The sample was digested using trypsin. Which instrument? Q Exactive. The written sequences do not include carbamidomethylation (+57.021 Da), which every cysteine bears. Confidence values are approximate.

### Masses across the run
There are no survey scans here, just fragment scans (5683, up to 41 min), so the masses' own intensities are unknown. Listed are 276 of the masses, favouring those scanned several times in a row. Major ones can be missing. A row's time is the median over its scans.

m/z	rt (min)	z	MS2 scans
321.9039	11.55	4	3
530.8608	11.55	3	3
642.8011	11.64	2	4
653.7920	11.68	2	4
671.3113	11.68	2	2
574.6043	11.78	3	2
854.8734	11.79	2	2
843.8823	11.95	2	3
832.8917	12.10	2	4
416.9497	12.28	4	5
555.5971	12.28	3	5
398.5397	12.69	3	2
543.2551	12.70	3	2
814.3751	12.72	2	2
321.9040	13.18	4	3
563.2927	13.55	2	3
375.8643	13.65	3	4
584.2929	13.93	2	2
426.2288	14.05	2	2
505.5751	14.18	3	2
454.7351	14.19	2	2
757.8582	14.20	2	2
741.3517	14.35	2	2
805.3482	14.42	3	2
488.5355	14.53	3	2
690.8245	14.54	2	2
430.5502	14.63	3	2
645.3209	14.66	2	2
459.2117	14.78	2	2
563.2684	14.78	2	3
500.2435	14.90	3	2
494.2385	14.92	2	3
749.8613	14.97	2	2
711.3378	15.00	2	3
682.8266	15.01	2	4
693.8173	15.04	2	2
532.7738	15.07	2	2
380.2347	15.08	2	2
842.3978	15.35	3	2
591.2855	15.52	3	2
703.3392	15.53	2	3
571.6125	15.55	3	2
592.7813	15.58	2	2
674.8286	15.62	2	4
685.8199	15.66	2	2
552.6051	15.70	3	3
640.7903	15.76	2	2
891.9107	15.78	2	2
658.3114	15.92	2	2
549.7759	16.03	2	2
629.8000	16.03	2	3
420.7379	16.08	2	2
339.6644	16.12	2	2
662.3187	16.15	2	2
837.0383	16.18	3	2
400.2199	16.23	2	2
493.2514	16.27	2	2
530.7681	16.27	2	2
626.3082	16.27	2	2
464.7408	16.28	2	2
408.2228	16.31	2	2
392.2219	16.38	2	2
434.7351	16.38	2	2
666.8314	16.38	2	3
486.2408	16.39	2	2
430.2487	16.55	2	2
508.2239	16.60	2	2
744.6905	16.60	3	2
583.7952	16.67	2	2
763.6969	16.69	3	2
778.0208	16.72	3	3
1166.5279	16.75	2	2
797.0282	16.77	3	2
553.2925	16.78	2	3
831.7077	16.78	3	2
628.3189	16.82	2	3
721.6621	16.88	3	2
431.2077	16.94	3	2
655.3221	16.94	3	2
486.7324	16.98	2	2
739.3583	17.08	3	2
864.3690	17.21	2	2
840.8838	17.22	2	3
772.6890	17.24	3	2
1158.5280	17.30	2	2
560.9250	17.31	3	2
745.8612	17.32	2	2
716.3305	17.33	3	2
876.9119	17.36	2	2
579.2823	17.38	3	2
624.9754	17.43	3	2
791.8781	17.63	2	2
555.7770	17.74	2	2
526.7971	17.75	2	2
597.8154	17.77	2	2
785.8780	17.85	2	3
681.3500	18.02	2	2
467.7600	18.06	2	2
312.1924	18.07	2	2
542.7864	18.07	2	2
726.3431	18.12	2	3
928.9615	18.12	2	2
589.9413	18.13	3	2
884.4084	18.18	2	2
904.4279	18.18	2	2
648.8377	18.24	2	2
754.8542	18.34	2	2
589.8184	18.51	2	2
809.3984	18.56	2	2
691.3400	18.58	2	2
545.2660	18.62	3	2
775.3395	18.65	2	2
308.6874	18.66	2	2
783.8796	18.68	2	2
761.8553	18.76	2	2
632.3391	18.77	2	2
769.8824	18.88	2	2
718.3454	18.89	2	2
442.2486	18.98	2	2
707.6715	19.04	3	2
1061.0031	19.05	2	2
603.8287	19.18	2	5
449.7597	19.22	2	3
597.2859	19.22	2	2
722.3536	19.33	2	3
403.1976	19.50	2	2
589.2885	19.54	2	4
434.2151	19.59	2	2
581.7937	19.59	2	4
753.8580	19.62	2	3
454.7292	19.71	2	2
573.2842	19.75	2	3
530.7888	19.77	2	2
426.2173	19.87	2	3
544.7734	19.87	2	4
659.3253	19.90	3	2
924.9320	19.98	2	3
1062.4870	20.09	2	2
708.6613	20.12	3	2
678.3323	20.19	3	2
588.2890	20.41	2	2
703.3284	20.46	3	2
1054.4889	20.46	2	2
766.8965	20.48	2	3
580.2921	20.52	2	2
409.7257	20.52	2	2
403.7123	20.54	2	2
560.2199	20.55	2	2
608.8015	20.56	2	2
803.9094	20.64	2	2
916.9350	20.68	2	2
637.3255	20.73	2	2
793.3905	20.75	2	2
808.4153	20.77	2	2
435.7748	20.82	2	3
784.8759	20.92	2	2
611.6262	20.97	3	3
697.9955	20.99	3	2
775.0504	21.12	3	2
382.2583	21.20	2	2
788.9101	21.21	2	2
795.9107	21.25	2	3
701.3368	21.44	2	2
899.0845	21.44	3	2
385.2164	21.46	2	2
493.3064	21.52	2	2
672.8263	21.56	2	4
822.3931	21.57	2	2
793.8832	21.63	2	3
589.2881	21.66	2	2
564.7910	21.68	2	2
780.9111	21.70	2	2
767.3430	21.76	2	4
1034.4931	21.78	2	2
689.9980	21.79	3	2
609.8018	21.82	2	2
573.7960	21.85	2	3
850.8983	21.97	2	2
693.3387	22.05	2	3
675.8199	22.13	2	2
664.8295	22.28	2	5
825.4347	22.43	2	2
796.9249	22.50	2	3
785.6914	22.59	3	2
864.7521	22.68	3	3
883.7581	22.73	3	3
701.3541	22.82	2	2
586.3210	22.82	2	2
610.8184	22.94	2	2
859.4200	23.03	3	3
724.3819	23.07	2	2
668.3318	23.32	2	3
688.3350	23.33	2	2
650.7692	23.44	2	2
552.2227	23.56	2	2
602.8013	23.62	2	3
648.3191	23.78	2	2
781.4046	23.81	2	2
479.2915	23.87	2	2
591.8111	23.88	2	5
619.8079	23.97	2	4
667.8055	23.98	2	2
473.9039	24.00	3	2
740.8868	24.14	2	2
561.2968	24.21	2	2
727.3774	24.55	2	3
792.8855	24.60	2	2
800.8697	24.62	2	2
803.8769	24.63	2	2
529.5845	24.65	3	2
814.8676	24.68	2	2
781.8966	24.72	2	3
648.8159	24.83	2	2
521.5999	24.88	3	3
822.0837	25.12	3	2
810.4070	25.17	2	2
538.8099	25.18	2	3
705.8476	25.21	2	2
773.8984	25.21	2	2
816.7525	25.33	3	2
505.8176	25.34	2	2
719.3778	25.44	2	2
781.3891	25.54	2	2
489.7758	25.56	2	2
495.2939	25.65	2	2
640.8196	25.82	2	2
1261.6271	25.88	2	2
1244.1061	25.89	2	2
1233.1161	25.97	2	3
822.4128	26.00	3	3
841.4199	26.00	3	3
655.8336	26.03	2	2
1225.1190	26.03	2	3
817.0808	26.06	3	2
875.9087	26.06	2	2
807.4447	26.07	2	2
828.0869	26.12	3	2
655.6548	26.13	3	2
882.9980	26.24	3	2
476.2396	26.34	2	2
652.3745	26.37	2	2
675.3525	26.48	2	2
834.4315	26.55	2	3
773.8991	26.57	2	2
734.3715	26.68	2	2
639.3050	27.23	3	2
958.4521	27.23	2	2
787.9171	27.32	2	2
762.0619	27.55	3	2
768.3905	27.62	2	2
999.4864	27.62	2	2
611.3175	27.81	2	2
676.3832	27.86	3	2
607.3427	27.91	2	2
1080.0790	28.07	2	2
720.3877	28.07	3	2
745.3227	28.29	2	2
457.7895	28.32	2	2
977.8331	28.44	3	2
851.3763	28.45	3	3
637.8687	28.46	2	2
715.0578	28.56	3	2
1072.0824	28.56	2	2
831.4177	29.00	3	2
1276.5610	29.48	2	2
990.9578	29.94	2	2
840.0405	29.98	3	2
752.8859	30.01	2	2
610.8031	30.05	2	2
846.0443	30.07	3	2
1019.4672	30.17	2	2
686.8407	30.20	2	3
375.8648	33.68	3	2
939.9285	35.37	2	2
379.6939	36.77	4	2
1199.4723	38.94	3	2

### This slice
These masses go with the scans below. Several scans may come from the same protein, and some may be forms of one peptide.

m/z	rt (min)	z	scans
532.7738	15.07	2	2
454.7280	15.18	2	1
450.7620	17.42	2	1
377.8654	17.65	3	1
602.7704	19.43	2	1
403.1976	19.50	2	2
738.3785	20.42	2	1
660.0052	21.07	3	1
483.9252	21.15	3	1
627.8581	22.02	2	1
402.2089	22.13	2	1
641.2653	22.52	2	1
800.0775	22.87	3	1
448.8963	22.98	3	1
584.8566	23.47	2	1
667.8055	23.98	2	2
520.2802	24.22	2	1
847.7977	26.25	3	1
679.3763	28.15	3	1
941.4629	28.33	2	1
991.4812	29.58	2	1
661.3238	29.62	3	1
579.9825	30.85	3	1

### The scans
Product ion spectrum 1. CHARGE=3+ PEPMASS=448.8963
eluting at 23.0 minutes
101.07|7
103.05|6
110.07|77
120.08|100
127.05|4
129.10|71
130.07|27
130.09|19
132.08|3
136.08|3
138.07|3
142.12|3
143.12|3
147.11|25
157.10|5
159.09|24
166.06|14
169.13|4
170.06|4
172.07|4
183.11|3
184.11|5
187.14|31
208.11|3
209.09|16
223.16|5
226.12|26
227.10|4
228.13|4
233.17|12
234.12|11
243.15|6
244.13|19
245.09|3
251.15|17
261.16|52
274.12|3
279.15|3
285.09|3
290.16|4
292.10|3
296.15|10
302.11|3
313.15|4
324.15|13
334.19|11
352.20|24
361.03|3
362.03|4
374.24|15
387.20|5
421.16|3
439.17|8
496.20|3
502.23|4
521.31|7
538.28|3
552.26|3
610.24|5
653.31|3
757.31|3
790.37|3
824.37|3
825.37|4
First choice: TIHWDGNFINK, probability 99%
Assigned peaks: immonium H (110.07); immonium F (120.08); y_1-H2O (129.10); y_1-NH3 (130.09); y_1 (147.11); immonium W (159.09); internal GN (172.07); a_2 (187.14); internal IH-CO (223.16); internal IN (228.13); y_2-H2O (243.15); y_2-NH3 (244.13); internal IH (251.15); y_2 (261.16); internal WD-CO (274.12); internal HW-CO (296.15); internal WD (302.11); internal HW (324.15); b_3-H2O (334.19); b_3 (352.20); y_3 (374.24); internal HWD (439.17); internal HWDG (496.20); y_4 (521.31); b_4 (538.28); internal IHWD (552.26); b_5 (653.31); y_7-NH3 (790.37); b_7 (824.37)

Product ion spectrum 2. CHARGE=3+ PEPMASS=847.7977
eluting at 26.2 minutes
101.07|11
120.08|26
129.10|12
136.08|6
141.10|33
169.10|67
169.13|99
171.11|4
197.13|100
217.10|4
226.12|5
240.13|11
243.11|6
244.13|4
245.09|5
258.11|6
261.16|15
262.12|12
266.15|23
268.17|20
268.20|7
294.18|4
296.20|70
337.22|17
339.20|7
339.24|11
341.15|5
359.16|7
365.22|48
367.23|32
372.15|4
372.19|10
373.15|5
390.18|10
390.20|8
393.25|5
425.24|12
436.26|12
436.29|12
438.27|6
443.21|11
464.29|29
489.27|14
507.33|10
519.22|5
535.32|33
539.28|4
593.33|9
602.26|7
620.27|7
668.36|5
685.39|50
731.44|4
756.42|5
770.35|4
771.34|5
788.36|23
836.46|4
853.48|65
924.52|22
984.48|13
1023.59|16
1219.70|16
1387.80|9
First choice: FNQETPAPVVAPAPVVAPAPVVENK, probability 99%
Assigned peaks: immonium Q (101.07); immonium F (120.08); y_1-H2O (129.10); internal APA (240.13); y_2-NH3 (244.13); b_2-NH3 (245.09); y_2 (261.16); b_2 (262.12); internal PAP (266.15); internal APV (268.17); internal PVV (296.20); internal VAPA (339.20); internal QET-H2O (341.15); internal QET (359.16); internal PAPV (365.22); internal APVV (367.23); internal NQE (372.15); y_3-H2O (372.19); b_3-NH3 (373.15); b_3 (390.18); y_3 (390.20); internal PVVE (425.24); internal PAPVV (464.29); y_4 (489.27); b_4 (519.22); internal PAPVVA (535.32); internal PVVEN (539.28); internal PAPVVE (593.33); b_5-H2O (602.26); b_5 (620.27); y_6-NH3 (668.36); y_6 (685.39); y_7 (756.42); b_7-H2O (770.35); b_7-NH3 (771.34); b_7 (788.36); y_8-NH3 (836.46); y_8 (853.48); y_9 (924.52); b_9 (984.48); y_10 (1023.59); y_12 (1219.70); y_14 (1387.80)

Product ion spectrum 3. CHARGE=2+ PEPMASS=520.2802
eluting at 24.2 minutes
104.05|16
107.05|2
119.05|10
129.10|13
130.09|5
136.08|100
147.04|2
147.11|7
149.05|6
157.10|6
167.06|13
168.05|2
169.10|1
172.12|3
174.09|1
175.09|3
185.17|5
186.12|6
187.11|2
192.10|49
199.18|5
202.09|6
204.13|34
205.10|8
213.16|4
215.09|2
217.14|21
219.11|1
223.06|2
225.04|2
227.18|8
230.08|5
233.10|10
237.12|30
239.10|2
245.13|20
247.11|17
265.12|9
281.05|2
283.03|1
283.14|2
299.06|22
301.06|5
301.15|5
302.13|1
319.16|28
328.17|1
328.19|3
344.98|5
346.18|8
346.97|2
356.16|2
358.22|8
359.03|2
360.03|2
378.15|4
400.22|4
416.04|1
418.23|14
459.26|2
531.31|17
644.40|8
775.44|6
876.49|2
First choice: YTMILVDGK, probability 99%
Assigned peaks: immonium M (104.05); y_1-H2O (129.10); y_1-NH3 (130.09); immonium Y (136.08); y_1 (147.11); internal LV-CO (185.17); y_2-H2O (186.12); y_2-NH3 (187.11); internal IL-CO (199.18); y_2 (204.13); internal TM-CO (205.10); internal LV (213.16); internal TM-H2O (215.09); internal MI-CO (217.14); internal IL (227.18); internal TM (233.10); a_2 (237.12); internal MI (245.13); b_2-H2O (247.11); b_2 (265.12); y_3-H2O (301.15); y_3-NH3 (302.13); y_3 (319.16); internal TMI-H2O (328.17); internal LVD (328.19); internal TMI (346.18); internal MIL (358.22); b_3-H2O (378.15); y_4-H2O (400.22); y_4 (418.23); internal TMIL (459.26); y_5 (531.31); y_6 (644.40); y_7 (775.44); y_8 (876.49)

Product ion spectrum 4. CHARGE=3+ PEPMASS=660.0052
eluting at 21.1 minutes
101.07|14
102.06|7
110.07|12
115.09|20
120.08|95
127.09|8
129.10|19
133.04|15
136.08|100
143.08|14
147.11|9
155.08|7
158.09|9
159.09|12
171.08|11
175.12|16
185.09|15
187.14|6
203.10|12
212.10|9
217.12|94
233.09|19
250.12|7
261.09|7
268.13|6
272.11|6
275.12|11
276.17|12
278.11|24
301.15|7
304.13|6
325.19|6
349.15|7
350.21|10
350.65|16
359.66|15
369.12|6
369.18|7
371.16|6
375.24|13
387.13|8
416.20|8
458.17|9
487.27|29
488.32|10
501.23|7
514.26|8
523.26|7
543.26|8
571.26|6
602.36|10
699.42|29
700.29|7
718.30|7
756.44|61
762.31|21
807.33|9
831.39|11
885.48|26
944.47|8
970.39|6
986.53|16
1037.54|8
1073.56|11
First choice: HHNNNTLITTTTIQATPT, probability 85%
Assigned peaks: immonium Q (101.07); y_1-H2O (102.06); immonium H (110.07); y_2 (217.12); b_2 (275.12); internal QAT (301.15); b_6-H2O^2+ (350.65); b_6^2+ (359.66); b_3-H2O (371.16); b_7^2+ (416.20); b_9-H2O^2+ (514.26); b_9^2+ (523.26); b_6-H2O (700.29); b_6 (718.30); b_7 (831.39); b_8 (944.47)

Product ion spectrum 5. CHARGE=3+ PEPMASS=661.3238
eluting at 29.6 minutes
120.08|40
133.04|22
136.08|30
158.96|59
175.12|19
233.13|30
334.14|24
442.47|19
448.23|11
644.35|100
First choice: EGFVVLPYCSADPVLCR, probability 90%
Assigned peaks: immonium F (120.08); immonium C(cam) (133.04); immonium Y (136.08); y_1 (175.12); b_3 (334.14); y_3 (448.23); y_5 (644.35)

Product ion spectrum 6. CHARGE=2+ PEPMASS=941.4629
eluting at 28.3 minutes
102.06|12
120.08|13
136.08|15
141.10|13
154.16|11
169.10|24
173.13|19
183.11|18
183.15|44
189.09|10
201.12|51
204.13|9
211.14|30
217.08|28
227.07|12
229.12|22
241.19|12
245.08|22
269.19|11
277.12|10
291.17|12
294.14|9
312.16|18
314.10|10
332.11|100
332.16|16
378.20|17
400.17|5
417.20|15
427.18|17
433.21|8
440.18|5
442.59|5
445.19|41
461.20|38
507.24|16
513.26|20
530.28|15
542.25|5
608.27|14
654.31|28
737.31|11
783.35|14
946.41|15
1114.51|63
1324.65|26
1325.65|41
First choice: LSEDLPLPAYEFESSGK, probability 99%
Assigned peaks: immonium E (102.06); immonium F (120.08); immonium Y (136.08); internal PA-CO (141.10); internal PA (169.10); a_2 (173.13); b_2-H2O (183.11); internal LP-CO (183.15); internal SE-CO (189.09); b_2 (201.12); y_2 (204.13); internal LP (211.14); internal SE (217.08); internal ED-H2O (227.07); internal DL (229.12); internal ED (245.08); internal EF (277.12); y_3 (291.17); b_3-H2O (312.16); internal SED-H2O (314.10); internal SED (332.11); internal PAY (332.16); y_4 (378.20); a_4 (417.20); b_4-H2O (427.18); internal YEF (440.18); b_4 (445.19); internal PAYE (461.20); y_5 (507.24); internal PAYEF (608.27); y_6 (654.31); internal PAYEFE (737.31); y_7 (783.35); y_8 (946.41); y_10 (1114.51); y_12 (1324.65); y_12 iso1 (1325.65)

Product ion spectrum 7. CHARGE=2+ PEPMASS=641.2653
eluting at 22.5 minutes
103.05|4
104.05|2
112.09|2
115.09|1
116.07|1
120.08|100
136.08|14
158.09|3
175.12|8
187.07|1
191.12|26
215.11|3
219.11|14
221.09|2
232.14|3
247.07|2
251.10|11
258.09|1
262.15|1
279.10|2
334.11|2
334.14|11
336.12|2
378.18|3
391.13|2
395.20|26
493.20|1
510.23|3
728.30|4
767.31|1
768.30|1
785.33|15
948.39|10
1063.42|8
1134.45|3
First choice: FADYGSMDYGR, probability 99%
Assigned peaks: immonium M (104.05); immonium R-NH3 (112.09); immonium F (120.08); immonium Y (136.08); y_1-NH3 (158.09); y_1 (175.12); internal AD (187.07); a_2 (191.12); y_2-NH3 (215.11); b_2 (219.11); internal YG (221.09); y_2 (232.14); internal MD (247.07); internal DY-CO (251.10); internal DY (279.10); internal SMD (334.11); b_3 (334.14); internal DYG (336.12); y_3-NH3 (378.18); internal GSMD (391.13); y_3 (395.20); y_4-NH3 (493.20); y_4 (510.23); y_6 (728.30); y_7-H2O (767.31); y_7-NH3 (768.30); y_7 (785.33); y_8 (948.39); y_9 (1063.42); y_10 (1134.45)

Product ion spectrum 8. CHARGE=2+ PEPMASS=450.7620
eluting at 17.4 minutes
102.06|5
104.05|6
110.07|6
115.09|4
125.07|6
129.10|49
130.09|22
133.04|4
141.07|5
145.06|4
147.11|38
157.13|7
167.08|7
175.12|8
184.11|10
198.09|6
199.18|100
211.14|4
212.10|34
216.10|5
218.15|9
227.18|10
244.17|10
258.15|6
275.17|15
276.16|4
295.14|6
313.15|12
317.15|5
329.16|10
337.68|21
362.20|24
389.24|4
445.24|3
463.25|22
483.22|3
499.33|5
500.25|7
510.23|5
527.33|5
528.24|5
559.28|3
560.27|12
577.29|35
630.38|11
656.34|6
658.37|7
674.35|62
First choice: LLPNTSGAK, probability 99%
Assigned peaks: y_1-H2O (129.10); y_1-NH3 (130.09); internal SG (145.06); y_1 (147.11); internal PN-CO (184.11); internal NT-H2O (198.09); a_2 (199.18); internal LP (211.14); internal PN (212.10); internal NT (216.10); y_2 (218.15); b_2 (227.18); y_3-NH3 (258.15); y_3 (275.17); internal PNT-H2O (295.14); internal PNT (313.15); internal TSGA (317.15); y_7-NH3^2+ (329.16); y_7^2+ (337.68); y_4 (362.20); y_5-H2O (445.24); y_5 (463.25); internal PNTSGA (528.24); y_6-H2O (559.28); y_6-NH3 (560.27); y_6 (577.29); y_7-H2O (656.34); y_7 (674.35)

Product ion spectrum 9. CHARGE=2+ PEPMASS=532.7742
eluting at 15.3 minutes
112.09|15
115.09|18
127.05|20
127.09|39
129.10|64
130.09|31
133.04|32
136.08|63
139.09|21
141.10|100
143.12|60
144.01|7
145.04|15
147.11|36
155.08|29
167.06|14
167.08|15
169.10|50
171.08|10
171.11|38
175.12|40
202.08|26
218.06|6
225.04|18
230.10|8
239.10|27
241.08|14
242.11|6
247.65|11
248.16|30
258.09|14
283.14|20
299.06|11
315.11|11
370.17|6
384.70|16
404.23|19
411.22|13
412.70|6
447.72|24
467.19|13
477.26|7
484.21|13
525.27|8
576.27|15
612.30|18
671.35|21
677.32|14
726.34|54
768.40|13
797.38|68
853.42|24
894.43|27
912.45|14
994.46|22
First choice: VAPANSNYTK, probability 99%
Assigned peaks: y_1-H2O (129.10); y_1-NH3 (130.09); immonium Y (136.08); a_2 (143.12); y_1 (147.11); b_2 (171.11); y_2 (248.16); internal PAN (283.14); internal PANS (370.17); y_3 (411.22); y_8^2+ (447.72); internal PANSN (484.21); y_4 (525.27); y_5 (612.30); y_6 (726.34); y_7 (797.38); y_8 (894.43)
Further peaks fit a co-eluting peptide: CGPCKPGYTGDQTR (3+), giving y_1 (175.12); b_2 (218.06); b_3 (315.11); y_3 (404.23); y_5 (576.27); y_6 (677.32); y_9 (994.46)

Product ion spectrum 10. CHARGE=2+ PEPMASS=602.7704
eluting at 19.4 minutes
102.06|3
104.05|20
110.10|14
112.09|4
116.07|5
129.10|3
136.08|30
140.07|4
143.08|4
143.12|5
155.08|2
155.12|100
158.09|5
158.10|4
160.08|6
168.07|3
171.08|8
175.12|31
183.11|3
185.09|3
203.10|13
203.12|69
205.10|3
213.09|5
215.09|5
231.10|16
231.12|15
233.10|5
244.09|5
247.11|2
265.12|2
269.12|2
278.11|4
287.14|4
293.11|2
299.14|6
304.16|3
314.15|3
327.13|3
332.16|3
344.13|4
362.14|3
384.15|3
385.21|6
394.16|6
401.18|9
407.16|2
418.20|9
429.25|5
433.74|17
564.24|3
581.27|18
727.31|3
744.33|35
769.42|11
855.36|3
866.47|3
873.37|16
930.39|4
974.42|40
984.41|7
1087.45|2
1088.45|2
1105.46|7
First choice: VMTEYYNER, probability 99%
Assigned peaks: immonium E (102.06); immonium M (104.05); immonium R-NH3 (112.09); immonium Y (136.08); y_1-NH3 (158.09); y_1 (175.12); internal TE-CO (203.10); a_2 (203.12); internal MT-CO (205.10); internal TE-H2O (213.09); internal MT-H2O (215.09); internal TE (231.10); b_2 (231.12); internal MT (233.10); internal NE (244.09); internal EY-CO (265.12); internal YN (278.11); y_2-NH3 (287.14); internal EY (293.11); internal YY-CO (299.14); y_2 (304.16); b_3-H2O (314.15); internal YY (327.13); b_3 (332.16); internal MTE-H2O (344.13); internal MTE (362.14); internal TEY (394.16); y_3-NH3 (401.18); internal YNE (407.16); y_3 (418.20); y_4-NH3 (564.24); y_4 (581.27); y_5-NH3 (727.31); y_5 (744.33); y_6-H2O (855.36); y_6 (873.37); y_7 (974.42); y_8-H2O (1087.45); y_8-H2O iso1 (1088.45); y_8 (1105.46)

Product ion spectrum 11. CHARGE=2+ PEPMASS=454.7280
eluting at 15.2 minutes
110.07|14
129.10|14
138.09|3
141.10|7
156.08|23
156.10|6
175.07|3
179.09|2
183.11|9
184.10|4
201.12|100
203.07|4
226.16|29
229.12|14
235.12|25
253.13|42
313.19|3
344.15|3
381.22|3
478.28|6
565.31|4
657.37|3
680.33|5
First choice: DLDSPKPH, probability 99%
Assigned peaks: immonium H (110.07); y_1 (156.08); internal DS-CO (175.07); a_2 (201.12); internal DS (203.07); internal PK (226.16); b_2 (229.12); y_2-H2O (235.12); y_2 (253.13); internal SPK (313.19); b_3 (344.15); y_3 (381.22); y_4 (478.28); y_5 (565.31); y_6 (680.33)

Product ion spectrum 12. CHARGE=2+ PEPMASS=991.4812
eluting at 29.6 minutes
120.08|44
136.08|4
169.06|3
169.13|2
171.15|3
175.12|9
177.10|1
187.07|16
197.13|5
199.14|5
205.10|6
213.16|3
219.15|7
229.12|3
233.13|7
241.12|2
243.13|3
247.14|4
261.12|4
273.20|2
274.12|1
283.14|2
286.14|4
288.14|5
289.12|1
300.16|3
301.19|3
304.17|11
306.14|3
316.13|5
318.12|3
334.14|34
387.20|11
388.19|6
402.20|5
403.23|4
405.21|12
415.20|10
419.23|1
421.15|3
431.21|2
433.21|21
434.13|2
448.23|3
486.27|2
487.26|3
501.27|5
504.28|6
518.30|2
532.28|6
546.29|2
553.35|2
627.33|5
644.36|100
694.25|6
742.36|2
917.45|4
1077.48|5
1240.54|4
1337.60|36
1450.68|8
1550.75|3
Same neutral mass as scan 5, in a different charge state and at about the same time. Recurring here: scan 5's b_3, y_1, y_3 and y_5.
First choice: EGFVVLPYCSADPVLCR, probability 99%
Assigned peaks: immonium F (120.08); immonium Y (136.08); b_2-H2O (169.06); internal PV-CO (169.13); internal VV-CO (171.15); y_1 (175.12); internal GF-CO (177.10); b_2 (187.07); internal PV (197.13); internal VV (199.14); internal GF (205.10); internal VL (213.16); internal FV-CO (219.15); internal PY-CO (233.13); internal FV (247.14); internal PY (261.12); internal LC (274.12); internal GFV (304.17); a_3 (306.14); b_3-H2O (316.13); y_2-NH3 (318.12); b_3 (334.14); internal GFVV (403.23); a_4 (405.21); b_4-H2O (415.20); internal PYC (421.15); y_3-NH3 (431.21); b_4 (433.21); internal CSAD (434.13); y_3 (448.23); a_5 (504.28); b_5 (532.28); y_5-NH3 (627.33); y_5 (644.36); internal PYCSAD (694.25); y_6-NH3 (742.36); y_8 (917.45); y_9 (1077.48); y_10 (1240.54); y_11 (1337.60); y_12 (1450.68)

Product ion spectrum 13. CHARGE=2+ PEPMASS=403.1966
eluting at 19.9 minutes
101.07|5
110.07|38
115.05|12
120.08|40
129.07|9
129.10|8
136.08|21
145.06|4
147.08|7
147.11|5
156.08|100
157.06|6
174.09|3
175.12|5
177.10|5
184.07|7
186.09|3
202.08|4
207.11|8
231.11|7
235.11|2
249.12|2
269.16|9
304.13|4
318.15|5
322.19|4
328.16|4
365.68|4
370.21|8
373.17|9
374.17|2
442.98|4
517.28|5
First choice: GGSSFTLH, probability 99%
Assigned peaks: immonium H (110.07); b_2 (115.05); immonium F (120.08); internal GS (145.06); y_1 (156.08); a_3 (174.09); b_3-H2O (184.07); b_3 (202.08); internal SF-CO (207.11); internal FT-H2O (231.11); internal SF (235.11); internal FT (249.12); y_2 (269.16); y_7-H2O^2+ (365.68); y_3 (370.21); y_4 (517.28)

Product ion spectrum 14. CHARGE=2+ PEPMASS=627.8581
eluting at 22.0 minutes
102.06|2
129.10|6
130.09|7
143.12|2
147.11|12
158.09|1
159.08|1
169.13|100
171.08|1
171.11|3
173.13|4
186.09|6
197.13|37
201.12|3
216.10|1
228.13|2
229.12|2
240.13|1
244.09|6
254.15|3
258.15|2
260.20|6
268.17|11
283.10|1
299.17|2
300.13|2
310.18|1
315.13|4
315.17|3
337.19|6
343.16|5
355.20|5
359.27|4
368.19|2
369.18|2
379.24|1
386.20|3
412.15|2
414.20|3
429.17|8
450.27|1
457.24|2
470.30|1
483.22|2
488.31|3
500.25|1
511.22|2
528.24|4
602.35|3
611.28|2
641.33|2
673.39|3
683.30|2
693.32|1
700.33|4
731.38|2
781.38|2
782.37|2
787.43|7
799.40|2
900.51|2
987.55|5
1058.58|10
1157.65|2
First choice: PVASINANEVIK, probability 99%
Assigned peaks: immonium E (102.06); y_1-H2O (129.10); y_1-NH3 (130.09); internal VA-CO (143.12); y_1 (147.11); internal NA-CO (158.09); internal AS (159.08); a_2 (169.13); internal VA (171.11); internal SI-CO (173.13); internal NA (186.09); b_2 (197.13); internal SI (201.12); internal NE-CO (216.10); internal IN (228.13); internal EV (229.12); internal VAS-H2O (240.13); internal NE (244.09); internal VAS (258.15); y_2 (260.20); b_3 (268.17); internal INA (299.17); internal NAN (300.13); internal ANE (315.13); internal SIN (315.17); b_4-H2O (337.19); internal NEV (343.16); b_4 (355.20); y_3 (359.27); internal ASIN (386.20); internal ANEV (414.20); internal NANE (429.17); b_5-H2O (450.27); y_4-H2O (470.30); y_4 (488.31); y_5 (602.35); y_6 (673.39); y_7 (787.43); y_8 (900.51); y_9 (987.55); y_10 (1058.58); y_11 (1157.65)

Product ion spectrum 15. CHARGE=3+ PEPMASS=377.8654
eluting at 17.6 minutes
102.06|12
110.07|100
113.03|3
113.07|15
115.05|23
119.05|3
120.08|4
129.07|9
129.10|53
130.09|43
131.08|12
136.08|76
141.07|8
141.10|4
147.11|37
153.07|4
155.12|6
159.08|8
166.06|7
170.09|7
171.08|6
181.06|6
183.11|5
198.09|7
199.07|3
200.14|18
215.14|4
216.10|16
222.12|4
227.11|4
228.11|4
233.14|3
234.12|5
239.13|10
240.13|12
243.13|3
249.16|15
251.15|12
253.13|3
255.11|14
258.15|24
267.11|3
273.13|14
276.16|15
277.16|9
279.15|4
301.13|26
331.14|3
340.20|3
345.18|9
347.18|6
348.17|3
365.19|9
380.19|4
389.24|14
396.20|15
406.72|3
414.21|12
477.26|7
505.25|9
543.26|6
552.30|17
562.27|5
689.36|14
First choice: GGTNIHYLEK, probability 99%
Assigned peaks: immonium E (102.06); immonium H (110.07); b_2 (115.05); y_1-H2O (129.10); y_1-NH3 (130.09); internal GT-CO (131.08); immonium Y (136.08); internal GT-H2O (141.07); y_1 (147.11); internal GT (159.08); b_3-H2O (198.09); internal LE-CO (215.14); b_3 (216.10); internal LE (243.13); internal YL-CO (249.16); internal IH (251.15); y_2-H2O (258.15); internal HY-CO (273.13); y_2 (276.16); internal YL (277.16); internal HY (301.13); y_5^2+ (345.18); internal NIH (365.19); y_3 (389.24); internal IHY (414.21); internal HYLE (543.26); y_4 (552.30); b_6-H2O (562.27); y_5 (689.36)

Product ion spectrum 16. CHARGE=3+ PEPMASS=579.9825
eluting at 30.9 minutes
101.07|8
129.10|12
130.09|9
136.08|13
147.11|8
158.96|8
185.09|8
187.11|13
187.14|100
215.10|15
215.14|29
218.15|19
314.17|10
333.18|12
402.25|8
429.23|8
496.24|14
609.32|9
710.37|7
First choice: TIVDVLNATTTLYDAK, probability 99%
Assigned peaks: y_1-H2O (129.10); y_1-NH3 (130.09); immonium Y (136.08); y_1 (147.11); internal VD-CO (187.11); a_2 (187.14); internal VD (215.10); b_2 (215.14); y_2 (218.15); internal VDV (314.17); y_3 (333.18); b_4 (429.23); y_4 (496.24); y_5 (609.32); y_6 (710.37)

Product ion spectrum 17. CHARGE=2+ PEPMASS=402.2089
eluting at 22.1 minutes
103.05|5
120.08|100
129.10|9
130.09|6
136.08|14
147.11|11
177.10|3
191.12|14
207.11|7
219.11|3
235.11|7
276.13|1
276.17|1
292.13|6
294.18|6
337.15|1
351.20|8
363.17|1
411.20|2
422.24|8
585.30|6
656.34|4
First choice: FAYAGFK, probability 99%
Assigned peaks: immonium F (120.08); y_1-H2O (129.10); y_1-NH3 (130.09); immonium Y (136.08); y_1 (147.11); a_2 (191.12); internal AY-CO (207.11); b_2 (219.11); internal AY (235.11); internal AGF (276.13); y_2-H2O (276.17); internal YAG (292.13); y_2 (294.18); y_3 (351.20); internal AYAG (363.17); y_4 (422.24); y_5 (585.30); y_6 (656.34)

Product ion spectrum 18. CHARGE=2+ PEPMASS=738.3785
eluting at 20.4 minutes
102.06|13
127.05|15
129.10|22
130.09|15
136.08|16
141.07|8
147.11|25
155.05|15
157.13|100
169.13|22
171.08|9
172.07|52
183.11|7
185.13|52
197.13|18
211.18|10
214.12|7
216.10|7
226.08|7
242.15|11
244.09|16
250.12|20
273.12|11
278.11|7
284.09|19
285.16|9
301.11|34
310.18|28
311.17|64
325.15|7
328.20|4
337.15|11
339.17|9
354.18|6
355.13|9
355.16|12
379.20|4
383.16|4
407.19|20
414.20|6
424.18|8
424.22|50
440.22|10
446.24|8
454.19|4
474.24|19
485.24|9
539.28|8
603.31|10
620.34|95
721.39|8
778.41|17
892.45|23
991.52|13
First choice: ALGNEVNGTPVNYK, probability 99%
Assigned peaks: immonium E (102.06); y_1-H2O (129.10); y_1-NH3 (130.09); immonium Y (136.08); y_1 (147.11); a_2 (157.13); internal PV-CO (169.13); internal GN (172.07); b_2 (185.13); internal PV (197.13); internal VN (214.12); internal NE-CO (216.10); internal NE-H2O (226.08); b_3 (242.15); internal NE (244.09); internal NY-CO (250.12); internal NGT (273.12); internal NY (278.11); internal LGN (285.16); internal GNE (301.11); y_2 (310.18); internal PVN (311.17); b_4-NH3 (339.17); y_3-NH3 (407.19); internal LGNE (414.20); y_3 (424.22); internal PVNY (474.24); b_5 (485.24); y_5-NH3 (603.31); y_5 (620.34); y_6 (721.39); y_7 (778.41); y_8 (892.45); y_9 (991.52)

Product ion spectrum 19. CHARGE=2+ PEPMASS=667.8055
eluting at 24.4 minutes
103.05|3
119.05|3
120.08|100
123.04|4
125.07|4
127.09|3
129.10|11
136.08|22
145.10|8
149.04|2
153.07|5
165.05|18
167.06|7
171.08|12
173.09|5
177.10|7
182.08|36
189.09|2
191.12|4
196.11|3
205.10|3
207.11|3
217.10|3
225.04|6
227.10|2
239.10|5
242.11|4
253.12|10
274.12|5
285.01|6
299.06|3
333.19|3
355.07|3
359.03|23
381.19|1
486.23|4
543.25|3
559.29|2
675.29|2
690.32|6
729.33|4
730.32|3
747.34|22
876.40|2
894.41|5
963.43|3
First choice: KANGDGFGFSTAY, probability 99%
Assigned peaks: immonium F (120.08); immonium Y (136.08); internal TA-CO (145.10); internal ST-H2O (171.08); internal TA (173.09); internal GF-CO (177.10); y_1 (182.08); internal ST (189.09); internal GF (205.10); y_2 (253.12); b_5 (486.23); b_6 (543.25); b_7 (690.32); b_8-H2O (729.33); b_8-NH3 (730.32); b_8 (747.34); b_9-H2O (876.40); b_9 (894.41); b_10-H2O (963.43)

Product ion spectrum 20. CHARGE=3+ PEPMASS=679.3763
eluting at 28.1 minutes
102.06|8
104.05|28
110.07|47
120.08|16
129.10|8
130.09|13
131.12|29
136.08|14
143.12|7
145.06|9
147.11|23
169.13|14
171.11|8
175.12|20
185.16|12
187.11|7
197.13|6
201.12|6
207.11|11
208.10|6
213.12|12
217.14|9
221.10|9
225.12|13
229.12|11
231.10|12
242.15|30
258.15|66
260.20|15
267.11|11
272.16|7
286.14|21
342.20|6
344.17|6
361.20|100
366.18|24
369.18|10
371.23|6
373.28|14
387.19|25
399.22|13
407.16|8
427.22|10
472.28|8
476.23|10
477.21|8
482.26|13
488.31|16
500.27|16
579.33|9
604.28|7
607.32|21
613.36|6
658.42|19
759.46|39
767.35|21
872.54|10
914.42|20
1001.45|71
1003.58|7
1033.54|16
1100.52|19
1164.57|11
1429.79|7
First choice: IQVEHPVTEMITGIDLIK, probability 99%
Assigned peaks: immonium E (102.06); immonium M (104.05); immonium H (110.07); y_1-H2O (129.10); y_1-NH3 (130.09); y_1 (147.11); b_2-NH3 (225.12); b_2 (242.15); y_2 (260.20); internal ITG (272.16); internal GID (286.14); internal IDL (342.20); internal VEH (366.18); y_7-H2O^2+ (371.23); y_3 (373.28); internal TGID (387.19); internal GIDL (399.22); internal PVTE (427.22); y_4 (488.31); a_5 (579.33); b_5 (607.32); y_6 (658.42); y_7 (759.46); y_8 (872.54); y_9 (1003.58); b_9 (1033.54); b_10 (1164.57); y_13 (1429.79)
Further peaks fit a co-eluting peptide: SGLVSFYQDWR (2+), giving b_2 (145.06); y_1 (175.12); b_3 (258.15); y_2 (361.20); y_3 (476.23); y_4 (604.28); y_5 (767.35); y_6 (914.42); y_7 (1001.45); y_8 (1100.52)

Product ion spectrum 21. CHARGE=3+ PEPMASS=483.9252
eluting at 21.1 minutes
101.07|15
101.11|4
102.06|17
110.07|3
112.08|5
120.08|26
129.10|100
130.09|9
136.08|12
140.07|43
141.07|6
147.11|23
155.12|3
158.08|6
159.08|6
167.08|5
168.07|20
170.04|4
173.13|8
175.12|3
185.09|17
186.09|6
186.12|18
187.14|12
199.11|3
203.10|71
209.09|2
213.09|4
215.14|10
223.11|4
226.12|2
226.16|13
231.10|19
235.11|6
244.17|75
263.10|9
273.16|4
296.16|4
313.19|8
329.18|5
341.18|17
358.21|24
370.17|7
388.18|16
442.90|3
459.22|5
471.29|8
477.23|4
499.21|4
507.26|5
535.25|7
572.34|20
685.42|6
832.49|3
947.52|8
First choice: TESGKDFLTINPK, probability 99%
Assigned peaks: immonium K (101.11); immonium E (102.06); immonium F (120.08); y_1-H2O (129.10); y_1-NH3 (130.09); y_1 (147.11); internal GK (186.12); internal LT-CO (187.14); a_2 (203.10); b_2-H2O (213.09); internal LT (215.14); y_2-H2O (226.16); b_2 (231.10); internal DF-CO (235.11); y_2 (244.17); internal DF (263.10); internal SGK (273.16); internal TIN (329.18); y_3-NH3 (341.18); y_3 (358.21); internal SGKD (388.18); y_4 (471.29); internal DFLT (477.23); y_5 (572.34); y_6 (685.42); y_7 (832.49); y_8 (947.52)

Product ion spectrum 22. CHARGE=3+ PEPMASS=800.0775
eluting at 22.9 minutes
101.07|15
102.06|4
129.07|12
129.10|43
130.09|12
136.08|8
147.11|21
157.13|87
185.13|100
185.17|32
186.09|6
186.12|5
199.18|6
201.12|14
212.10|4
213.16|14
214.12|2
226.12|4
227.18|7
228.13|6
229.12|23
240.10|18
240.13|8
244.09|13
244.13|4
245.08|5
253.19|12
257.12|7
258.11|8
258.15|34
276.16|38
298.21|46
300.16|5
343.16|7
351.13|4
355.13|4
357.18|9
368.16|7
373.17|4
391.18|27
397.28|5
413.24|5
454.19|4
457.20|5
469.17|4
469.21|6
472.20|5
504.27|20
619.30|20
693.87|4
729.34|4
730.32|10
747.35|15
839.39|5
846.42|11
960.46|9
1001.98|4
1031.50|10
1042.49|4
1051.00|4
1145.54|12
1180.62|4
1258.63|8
First choice: ALIVEQQDDKLNANVQDIDEK, probability 99%
Assigned peaks: immonium Q (101.07); immonium E (102.06); y_1-H2O (129.10); y_1-NH3 (130.09); y_1 (147.11); a_2 (157.13); b_2 (185.13); internal IV-CO (185.17); internal NA (186.09); internal NV-CO (186.12); internal LI-CO (199.18); internal VE-CO (201.12); internal IV (213.16); internal NV (214.12); internal LI (227.18); internal LN (228.13); internal VE (229.12); internal EQ-H2O (240.10); internal QD (244.09); internal DK (244.13); internal DE (245.08); internal QQ (257.12); internal EQ (258.11); y_2-H2O (258.15); y_2 (276.16); b_3 (298.21); internal VQD (343.16); internal VEQ (357.18); y_3-H2O (373.17); y_3 (391.18); b_4 (397.28); internal NVQD (457.20); internal QDID (472.20); y_4 (504.27); y_5 (619.30); y_12^2+ (693.87); y_6-H2O (729.34); y_6-NH3 (730.32); y_6 (747.35); y_7 (846.42); y_8 (960.46); y_9 (1031.50); y_18-NH3^2+ (1042.49); y_18^2+ (1051.00); y_10 (1145.54); y_11 (1258.63)

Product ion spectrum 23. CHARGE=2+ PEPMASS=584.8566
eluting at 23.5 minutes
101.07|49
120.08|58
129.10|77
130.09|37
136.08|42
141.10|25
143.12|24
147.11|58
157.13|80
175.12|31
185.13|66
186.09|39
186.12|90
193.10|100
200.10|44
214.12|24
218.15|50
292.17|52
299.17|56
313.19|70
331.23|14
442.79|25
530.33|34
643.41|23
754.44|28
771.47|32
First choice: LANVQLAQLAK, probability 99%
Assigned peaks: immonium Q (101.07); y_1-H2O (129.10); y_1-NH3 (130.09); y_1 (147.11); a_2 (157.13); b_2 (185.13); y_2 (218.15); b_3 (299.17); internal QLA (313.19); y_3 (331.23); y_5 (530.33); y_6 (643.41); y_7-NH3 (754.44); y_7 (771.47)

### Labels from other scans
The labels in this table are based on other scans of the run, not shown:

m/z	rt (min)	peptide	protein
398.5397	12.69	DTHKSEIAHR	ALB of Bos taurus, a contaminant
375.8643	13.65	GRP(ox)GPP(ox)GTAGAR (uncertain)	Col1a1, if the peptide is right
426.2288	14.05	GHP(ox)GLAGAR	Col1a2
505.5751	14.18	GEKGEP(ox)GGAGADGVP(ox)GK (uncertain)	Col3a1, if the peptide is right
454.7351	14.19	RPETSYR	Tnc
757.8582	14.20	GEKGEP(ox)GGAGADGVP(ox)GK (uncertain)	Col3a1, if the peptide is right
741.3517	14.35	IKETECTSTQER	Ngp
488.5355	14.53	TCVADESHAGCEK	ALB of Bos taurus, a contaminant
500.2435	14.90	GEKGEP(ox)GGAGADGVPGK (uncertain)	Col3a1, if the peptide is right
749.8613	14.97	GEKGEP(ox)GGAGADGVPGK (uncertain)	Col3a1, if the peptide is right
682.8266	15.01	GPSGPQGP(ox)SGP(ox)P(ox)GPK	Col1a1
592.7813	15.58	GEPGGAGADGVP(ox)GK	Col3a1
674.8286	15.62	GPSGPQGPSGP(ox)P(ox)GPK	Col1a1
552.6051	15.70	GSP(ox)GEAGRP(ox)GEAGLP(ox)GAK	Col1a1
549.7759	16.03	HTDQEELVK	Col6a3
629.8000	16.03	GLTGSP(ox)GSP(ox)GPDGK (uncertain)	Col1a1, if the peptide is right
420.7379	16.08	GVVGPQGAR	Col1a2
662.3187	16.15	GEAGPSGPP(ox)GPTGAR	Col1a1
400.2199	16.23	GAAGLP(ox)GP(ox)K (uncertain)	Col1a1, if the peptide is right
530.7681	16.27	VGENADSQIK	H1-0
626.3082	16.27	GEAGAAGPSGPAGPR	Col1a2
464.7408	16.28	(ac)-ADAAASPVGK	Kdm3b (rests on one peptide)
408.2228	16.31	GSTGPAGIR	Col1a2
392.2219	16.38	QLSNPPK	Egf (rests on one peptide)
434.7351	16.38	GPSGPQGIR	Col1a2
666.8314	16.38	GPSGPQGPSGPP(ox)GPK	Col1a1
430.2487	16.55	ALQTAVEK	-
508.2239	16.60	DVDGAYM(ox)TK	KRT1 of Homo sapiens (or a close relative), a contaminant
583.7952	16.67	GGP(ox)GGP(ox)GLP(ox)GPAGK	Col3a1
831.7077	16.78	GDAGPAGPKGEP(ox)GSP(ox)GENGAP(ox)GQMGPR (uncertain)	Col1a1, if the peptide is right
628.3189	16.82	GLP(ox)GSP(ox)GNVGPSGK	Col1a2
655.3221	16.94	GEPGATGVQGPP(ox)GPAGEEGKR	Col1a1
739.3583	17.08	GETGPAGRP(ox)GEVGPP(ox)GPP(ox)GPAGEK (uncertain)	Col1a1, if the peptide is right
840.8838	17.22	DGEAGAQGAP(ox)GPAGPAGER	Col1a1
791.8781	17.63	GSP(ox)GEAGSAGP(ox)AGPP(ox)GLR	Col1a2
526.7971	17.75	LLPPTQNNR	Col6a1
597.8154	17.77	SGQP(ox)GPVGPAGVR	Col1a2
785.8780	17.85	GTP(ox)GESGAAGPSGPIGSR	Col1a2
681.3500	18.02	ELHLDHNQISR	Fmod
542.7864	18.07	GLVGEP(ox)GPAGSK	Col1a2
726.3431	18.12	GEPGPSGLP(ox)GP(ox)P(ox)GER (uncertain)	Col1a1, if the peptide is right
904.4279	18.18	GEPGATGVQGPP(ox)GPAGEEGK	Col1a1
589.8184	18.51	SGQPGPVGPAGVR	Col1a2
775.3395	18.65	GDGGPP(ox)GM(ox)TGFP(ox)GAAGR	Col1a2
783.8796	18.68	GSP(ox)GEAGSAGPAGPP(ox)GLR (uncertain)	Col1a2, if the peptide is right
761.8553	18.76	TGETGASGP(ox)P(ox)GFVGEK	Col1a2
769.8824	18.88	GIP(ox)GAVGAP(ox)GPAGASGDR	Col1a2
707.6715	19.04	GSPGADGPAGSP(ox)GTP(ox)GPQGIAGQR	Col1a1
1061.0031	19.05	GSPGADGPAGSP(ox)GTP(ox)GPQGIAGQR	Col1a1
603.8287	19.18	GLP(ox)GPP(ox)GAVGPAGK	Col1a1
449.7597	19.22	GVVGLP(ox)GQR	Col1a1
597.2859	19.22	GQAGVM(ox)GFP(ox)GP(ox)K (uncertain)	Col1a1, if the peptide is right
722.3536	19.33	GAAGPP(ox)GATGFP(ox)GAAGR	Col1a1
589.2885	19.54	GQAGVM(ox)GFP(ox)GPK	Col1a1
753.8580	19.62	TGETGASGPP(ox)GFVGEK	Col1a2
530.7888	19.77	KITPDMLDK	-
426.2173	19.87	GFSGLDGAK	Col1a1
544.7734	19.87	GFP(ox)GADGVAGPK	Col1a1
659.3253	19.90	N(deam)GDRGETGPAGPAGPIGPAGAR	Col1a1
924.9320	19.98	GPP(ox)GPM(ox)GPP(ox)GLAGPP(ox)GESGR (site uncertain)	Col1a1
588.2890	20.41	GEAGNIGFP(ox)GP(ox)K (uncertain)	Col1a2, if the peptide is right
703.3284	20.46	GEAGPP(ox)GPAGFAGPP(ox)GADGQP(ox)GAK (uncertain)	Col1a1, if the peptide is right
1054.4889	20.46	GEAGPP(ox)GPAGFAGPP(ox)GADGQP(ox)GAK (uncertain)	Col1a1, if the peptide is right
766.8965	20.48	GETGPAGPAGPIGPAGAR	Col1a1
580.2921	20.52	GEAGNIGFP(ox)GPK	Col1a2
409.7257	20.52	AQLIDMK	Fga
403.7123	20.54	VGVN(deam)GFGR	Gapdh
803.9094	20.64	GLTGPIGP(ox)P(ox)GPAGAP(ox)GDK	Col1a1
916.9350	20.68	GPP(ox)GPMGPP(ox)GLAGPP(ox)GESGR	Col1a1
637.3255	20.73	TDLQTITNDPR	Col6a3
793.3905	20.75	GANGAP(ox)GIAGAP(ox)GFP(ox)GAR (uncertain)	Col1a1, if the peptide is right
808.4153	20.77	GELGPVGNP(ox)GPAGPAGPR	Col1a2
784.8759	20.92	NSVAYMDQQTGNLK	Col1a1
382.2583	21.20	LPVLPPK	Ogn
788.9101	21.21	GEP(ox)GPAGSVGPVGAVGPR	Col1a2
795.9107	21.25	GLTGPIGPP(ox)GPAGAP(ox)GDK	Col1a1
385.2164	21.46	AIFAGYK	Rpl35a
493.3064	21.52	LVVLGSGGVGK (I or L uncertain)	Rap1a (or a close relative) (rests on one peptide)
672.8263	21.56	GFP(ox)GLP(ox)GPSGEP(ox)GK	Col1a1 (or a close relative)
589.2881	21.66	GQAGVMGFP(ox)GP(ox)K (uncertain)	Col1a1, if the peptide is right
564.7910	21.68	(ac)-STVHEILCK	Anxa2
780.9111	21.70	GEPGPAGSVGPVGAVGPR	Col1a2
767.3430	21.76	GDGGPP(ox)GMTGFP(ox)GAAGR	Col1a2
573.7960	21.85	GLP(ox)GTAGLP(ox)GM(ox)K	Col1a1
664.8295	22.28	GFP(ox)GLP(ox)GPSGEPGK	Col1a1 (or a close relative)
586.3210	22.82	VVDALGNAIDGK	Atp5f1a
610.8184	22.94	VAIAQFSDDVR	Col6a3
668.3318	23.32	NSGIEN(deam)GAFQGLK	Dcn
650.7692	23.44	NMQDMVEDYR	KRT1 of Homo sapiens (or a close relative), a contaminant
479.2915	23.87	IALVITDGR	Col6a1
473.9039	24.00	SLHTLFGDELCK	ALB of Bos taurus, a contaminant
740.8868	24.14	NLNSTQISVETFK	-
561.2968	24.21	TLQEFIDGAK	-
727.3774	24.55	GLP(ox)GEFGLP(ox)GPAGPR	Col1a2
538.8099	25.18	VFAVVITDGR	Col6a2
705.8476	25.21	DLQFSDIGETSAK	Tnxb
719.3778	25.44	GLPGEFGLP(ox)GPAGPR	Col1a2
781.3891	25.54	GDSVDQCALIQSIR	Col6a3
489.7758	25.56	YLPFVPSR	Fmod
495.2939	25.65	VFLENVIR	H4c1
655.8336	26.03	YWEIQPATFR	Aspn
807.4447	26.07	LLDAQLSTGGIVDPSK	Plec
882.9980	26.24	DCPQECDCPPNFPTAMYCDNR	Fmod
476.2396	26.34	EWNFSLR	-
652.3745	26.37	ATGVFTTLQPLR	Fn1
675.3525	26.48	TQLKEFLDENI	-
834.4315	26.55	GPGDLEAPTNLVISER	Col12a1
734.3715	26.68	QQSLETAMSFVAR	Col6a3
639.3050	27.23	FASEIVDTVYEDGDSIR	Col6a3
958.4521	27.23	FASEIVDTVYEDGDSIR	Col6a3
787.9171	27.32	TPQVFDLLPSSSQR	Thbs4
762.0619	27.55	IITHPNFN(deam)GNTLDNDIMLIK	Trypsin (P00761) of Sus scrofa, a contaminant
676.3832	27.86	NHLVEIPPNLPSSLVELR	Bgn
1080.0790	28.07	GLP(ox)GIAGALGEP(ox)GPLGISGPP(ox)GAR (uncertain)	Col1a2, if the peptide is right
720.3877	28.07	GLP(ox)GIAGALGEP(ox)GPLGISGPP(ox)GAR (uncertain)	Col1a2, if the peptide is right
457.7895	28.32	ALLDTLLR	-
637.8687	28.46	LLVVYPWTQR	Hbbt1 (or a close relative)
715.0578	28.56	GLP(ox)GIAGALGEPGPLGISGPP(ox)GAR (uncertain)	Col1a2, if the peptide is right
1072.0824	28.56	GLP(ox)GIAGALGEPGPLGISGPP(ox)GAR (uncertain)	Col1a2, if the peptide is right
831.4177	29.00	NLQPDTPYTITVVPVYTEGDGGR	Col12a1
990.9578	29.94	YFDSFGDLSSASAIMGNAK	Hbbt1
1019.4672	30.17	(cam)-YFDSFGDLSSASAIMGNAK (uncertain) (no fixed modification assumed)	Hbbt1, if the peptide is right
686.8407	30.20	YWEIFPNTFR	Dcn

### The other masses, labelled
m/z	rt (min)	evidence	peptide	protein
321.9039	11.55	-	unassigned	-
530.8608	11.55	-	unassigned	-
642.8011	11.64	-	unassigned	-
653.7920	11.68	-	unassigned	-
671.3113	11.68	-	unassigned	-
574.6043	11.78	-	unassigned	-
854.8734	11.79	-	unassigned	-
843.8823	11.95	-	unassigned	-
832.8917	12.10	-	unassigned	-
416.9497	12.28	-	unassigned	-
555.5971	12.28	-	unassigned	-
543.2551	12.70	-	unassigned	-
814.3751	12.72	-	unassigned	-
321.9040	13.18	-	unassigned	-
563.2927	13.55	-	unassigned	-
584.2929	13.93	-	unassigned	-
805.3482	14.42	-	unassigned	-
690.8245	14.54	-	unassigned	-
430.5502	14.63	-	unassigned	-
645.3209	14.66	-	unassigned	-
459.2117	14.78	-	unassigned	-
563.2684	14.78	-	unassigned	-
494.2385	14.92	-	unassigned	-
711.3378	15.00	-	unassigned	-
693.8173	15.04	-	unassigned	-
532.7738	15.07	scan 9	VAPANSNYTK	-
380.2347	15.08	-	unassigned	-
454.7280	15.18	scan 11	DLDSPKPH	-
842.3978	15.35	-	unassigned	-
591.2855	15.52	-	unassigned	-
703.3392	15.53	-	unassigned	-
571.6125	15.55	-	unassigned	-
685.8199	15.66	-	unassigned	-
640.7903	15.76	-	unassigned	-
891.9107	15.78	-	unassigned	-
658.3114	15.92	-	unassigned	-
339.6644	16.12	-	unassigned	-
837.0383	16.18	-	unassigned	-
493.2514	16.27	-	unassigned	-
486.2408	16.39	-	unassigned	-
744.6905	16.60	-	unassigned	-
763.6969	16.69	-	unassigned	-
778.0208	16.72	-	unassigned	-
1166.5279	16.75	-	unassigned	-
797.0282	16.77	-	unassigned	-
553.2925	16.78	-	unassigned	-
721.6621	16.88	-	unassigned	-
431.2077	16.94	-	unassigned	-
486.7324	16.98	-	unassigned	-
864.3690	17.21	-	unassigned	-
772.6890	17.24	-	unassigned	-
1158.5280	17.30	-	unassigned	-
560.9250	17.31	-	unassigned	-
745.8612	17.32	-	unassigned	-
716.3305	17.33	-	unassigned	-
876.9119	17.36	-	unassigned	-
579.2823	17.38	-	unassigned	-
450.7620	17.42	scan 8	LLPNTSGAK	-
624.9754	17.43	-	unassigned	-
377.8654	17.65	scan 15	GGTNIHYLEK	-
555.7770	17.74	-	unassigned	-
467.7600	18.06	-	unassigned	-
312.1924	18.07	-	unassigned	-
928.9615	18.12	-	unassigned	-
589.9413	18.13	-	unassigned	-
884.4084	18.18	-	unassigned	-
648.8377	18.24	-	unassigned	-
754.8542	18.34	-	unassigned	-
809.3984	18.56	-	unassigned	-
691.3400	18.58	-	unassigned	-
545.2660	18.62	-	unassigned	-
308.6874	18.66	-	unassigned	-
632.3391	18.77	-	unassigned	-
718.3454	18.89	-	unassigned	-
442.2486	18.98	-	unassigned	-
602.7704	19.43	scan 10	VMTEYYNER	-
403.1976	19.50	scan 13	GGSSFTLH	-
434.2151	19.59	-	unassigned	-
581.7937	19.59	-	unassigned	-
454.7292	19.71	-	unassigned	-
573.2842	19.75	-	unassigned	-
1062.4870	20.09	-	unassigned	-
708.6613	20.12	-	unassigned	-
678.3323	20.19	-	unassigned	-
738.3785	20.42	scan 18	ALGNEVNGTPVNYK	-
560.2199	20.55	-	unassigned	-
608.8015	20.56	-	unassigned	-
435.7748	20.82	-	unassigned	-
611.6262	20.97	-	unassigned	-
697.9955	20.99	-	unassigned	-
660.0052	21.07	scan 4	HHNNNTLITTTTIQATPT	-
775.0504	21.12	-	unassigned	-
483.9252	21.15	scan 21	TESGKDFLTINPK	-
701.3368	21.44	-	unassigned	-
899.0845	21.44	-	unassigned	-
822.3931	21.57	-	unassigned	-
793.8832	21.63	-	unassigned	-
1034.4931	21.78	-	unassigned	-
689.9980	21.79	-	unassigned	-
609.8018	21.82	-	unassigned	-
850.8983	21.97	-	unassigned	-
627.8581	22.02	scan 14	PVASINANEVIK	-
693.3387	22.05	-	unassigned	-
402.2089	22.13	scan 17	FAYAGFK	-
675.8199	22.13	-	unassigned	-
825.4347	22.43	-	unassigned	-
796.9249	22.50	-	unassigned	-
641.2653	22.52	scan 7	FADYGSMDYGR	-
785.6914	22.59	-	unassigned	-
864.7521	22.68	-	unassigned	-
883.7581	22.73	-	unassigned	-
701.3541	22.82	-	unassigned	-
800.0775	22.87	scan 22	ALIVEQQDDKLNANVQDIDEK	-
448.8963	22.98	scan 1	TIHWDGNFINK	-
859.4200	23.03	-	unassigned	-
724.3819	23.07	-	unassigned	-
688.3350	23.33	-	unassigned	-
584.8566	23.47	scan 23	LANVQLAQLAK	-
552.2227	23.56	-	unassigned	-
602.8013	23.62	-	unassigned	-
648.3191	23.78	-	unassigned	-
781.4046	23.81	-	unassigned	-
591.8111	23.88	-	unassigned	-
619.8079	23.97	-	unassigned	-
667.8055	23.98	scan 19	KANGDGFGFSTAY	-
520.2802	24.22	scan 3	YTMILVDGK	-
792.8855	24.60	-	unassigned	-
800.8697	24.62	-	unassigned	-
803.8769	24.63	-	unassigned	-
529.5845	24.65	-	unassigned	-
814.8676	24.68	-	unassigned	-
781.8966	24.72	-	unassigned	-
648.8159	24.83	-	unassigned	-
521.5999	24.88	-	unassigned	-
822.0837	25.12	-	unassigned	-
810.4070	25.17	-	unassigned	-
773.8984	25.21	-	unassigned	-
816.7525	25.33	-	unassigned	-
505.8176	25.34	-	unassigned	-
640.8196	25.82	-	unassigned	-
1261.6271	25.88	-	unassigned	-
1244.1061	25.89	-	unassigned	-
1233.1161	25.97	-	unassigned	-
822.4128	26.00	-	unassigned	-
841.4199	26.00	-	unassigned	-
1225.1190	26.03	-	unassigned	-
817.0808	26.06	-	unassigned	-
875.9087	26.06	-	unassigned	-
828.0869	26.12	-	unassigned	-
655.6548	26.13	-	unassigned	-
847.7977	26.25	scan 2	FNQETPAPVVAPAPVVAPAPVVENK	-
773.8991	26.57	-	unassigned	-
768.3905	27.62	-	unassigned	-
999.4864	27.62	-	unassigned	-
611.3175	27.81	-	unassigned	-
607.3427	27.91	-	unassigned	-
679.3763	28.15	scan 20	IQVEHPVTEMITGIDLIK	-
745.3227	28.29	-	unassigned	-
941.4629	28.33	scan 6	LSEDLPLPAYEFESSGK	-
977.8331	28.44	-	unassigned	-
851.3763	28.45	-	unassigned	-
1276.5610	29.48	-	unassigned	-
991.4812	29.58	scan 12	EGFVVLPYCSADPVLCR	-
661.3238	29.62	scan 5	EGFVVLPYCSADPVLCR	-
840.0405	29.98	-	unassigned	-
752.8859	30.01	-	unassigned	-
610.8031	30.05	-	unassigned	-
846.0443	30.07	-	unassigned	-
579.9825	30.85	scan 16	TIVDVLNATTTLYDAK	-
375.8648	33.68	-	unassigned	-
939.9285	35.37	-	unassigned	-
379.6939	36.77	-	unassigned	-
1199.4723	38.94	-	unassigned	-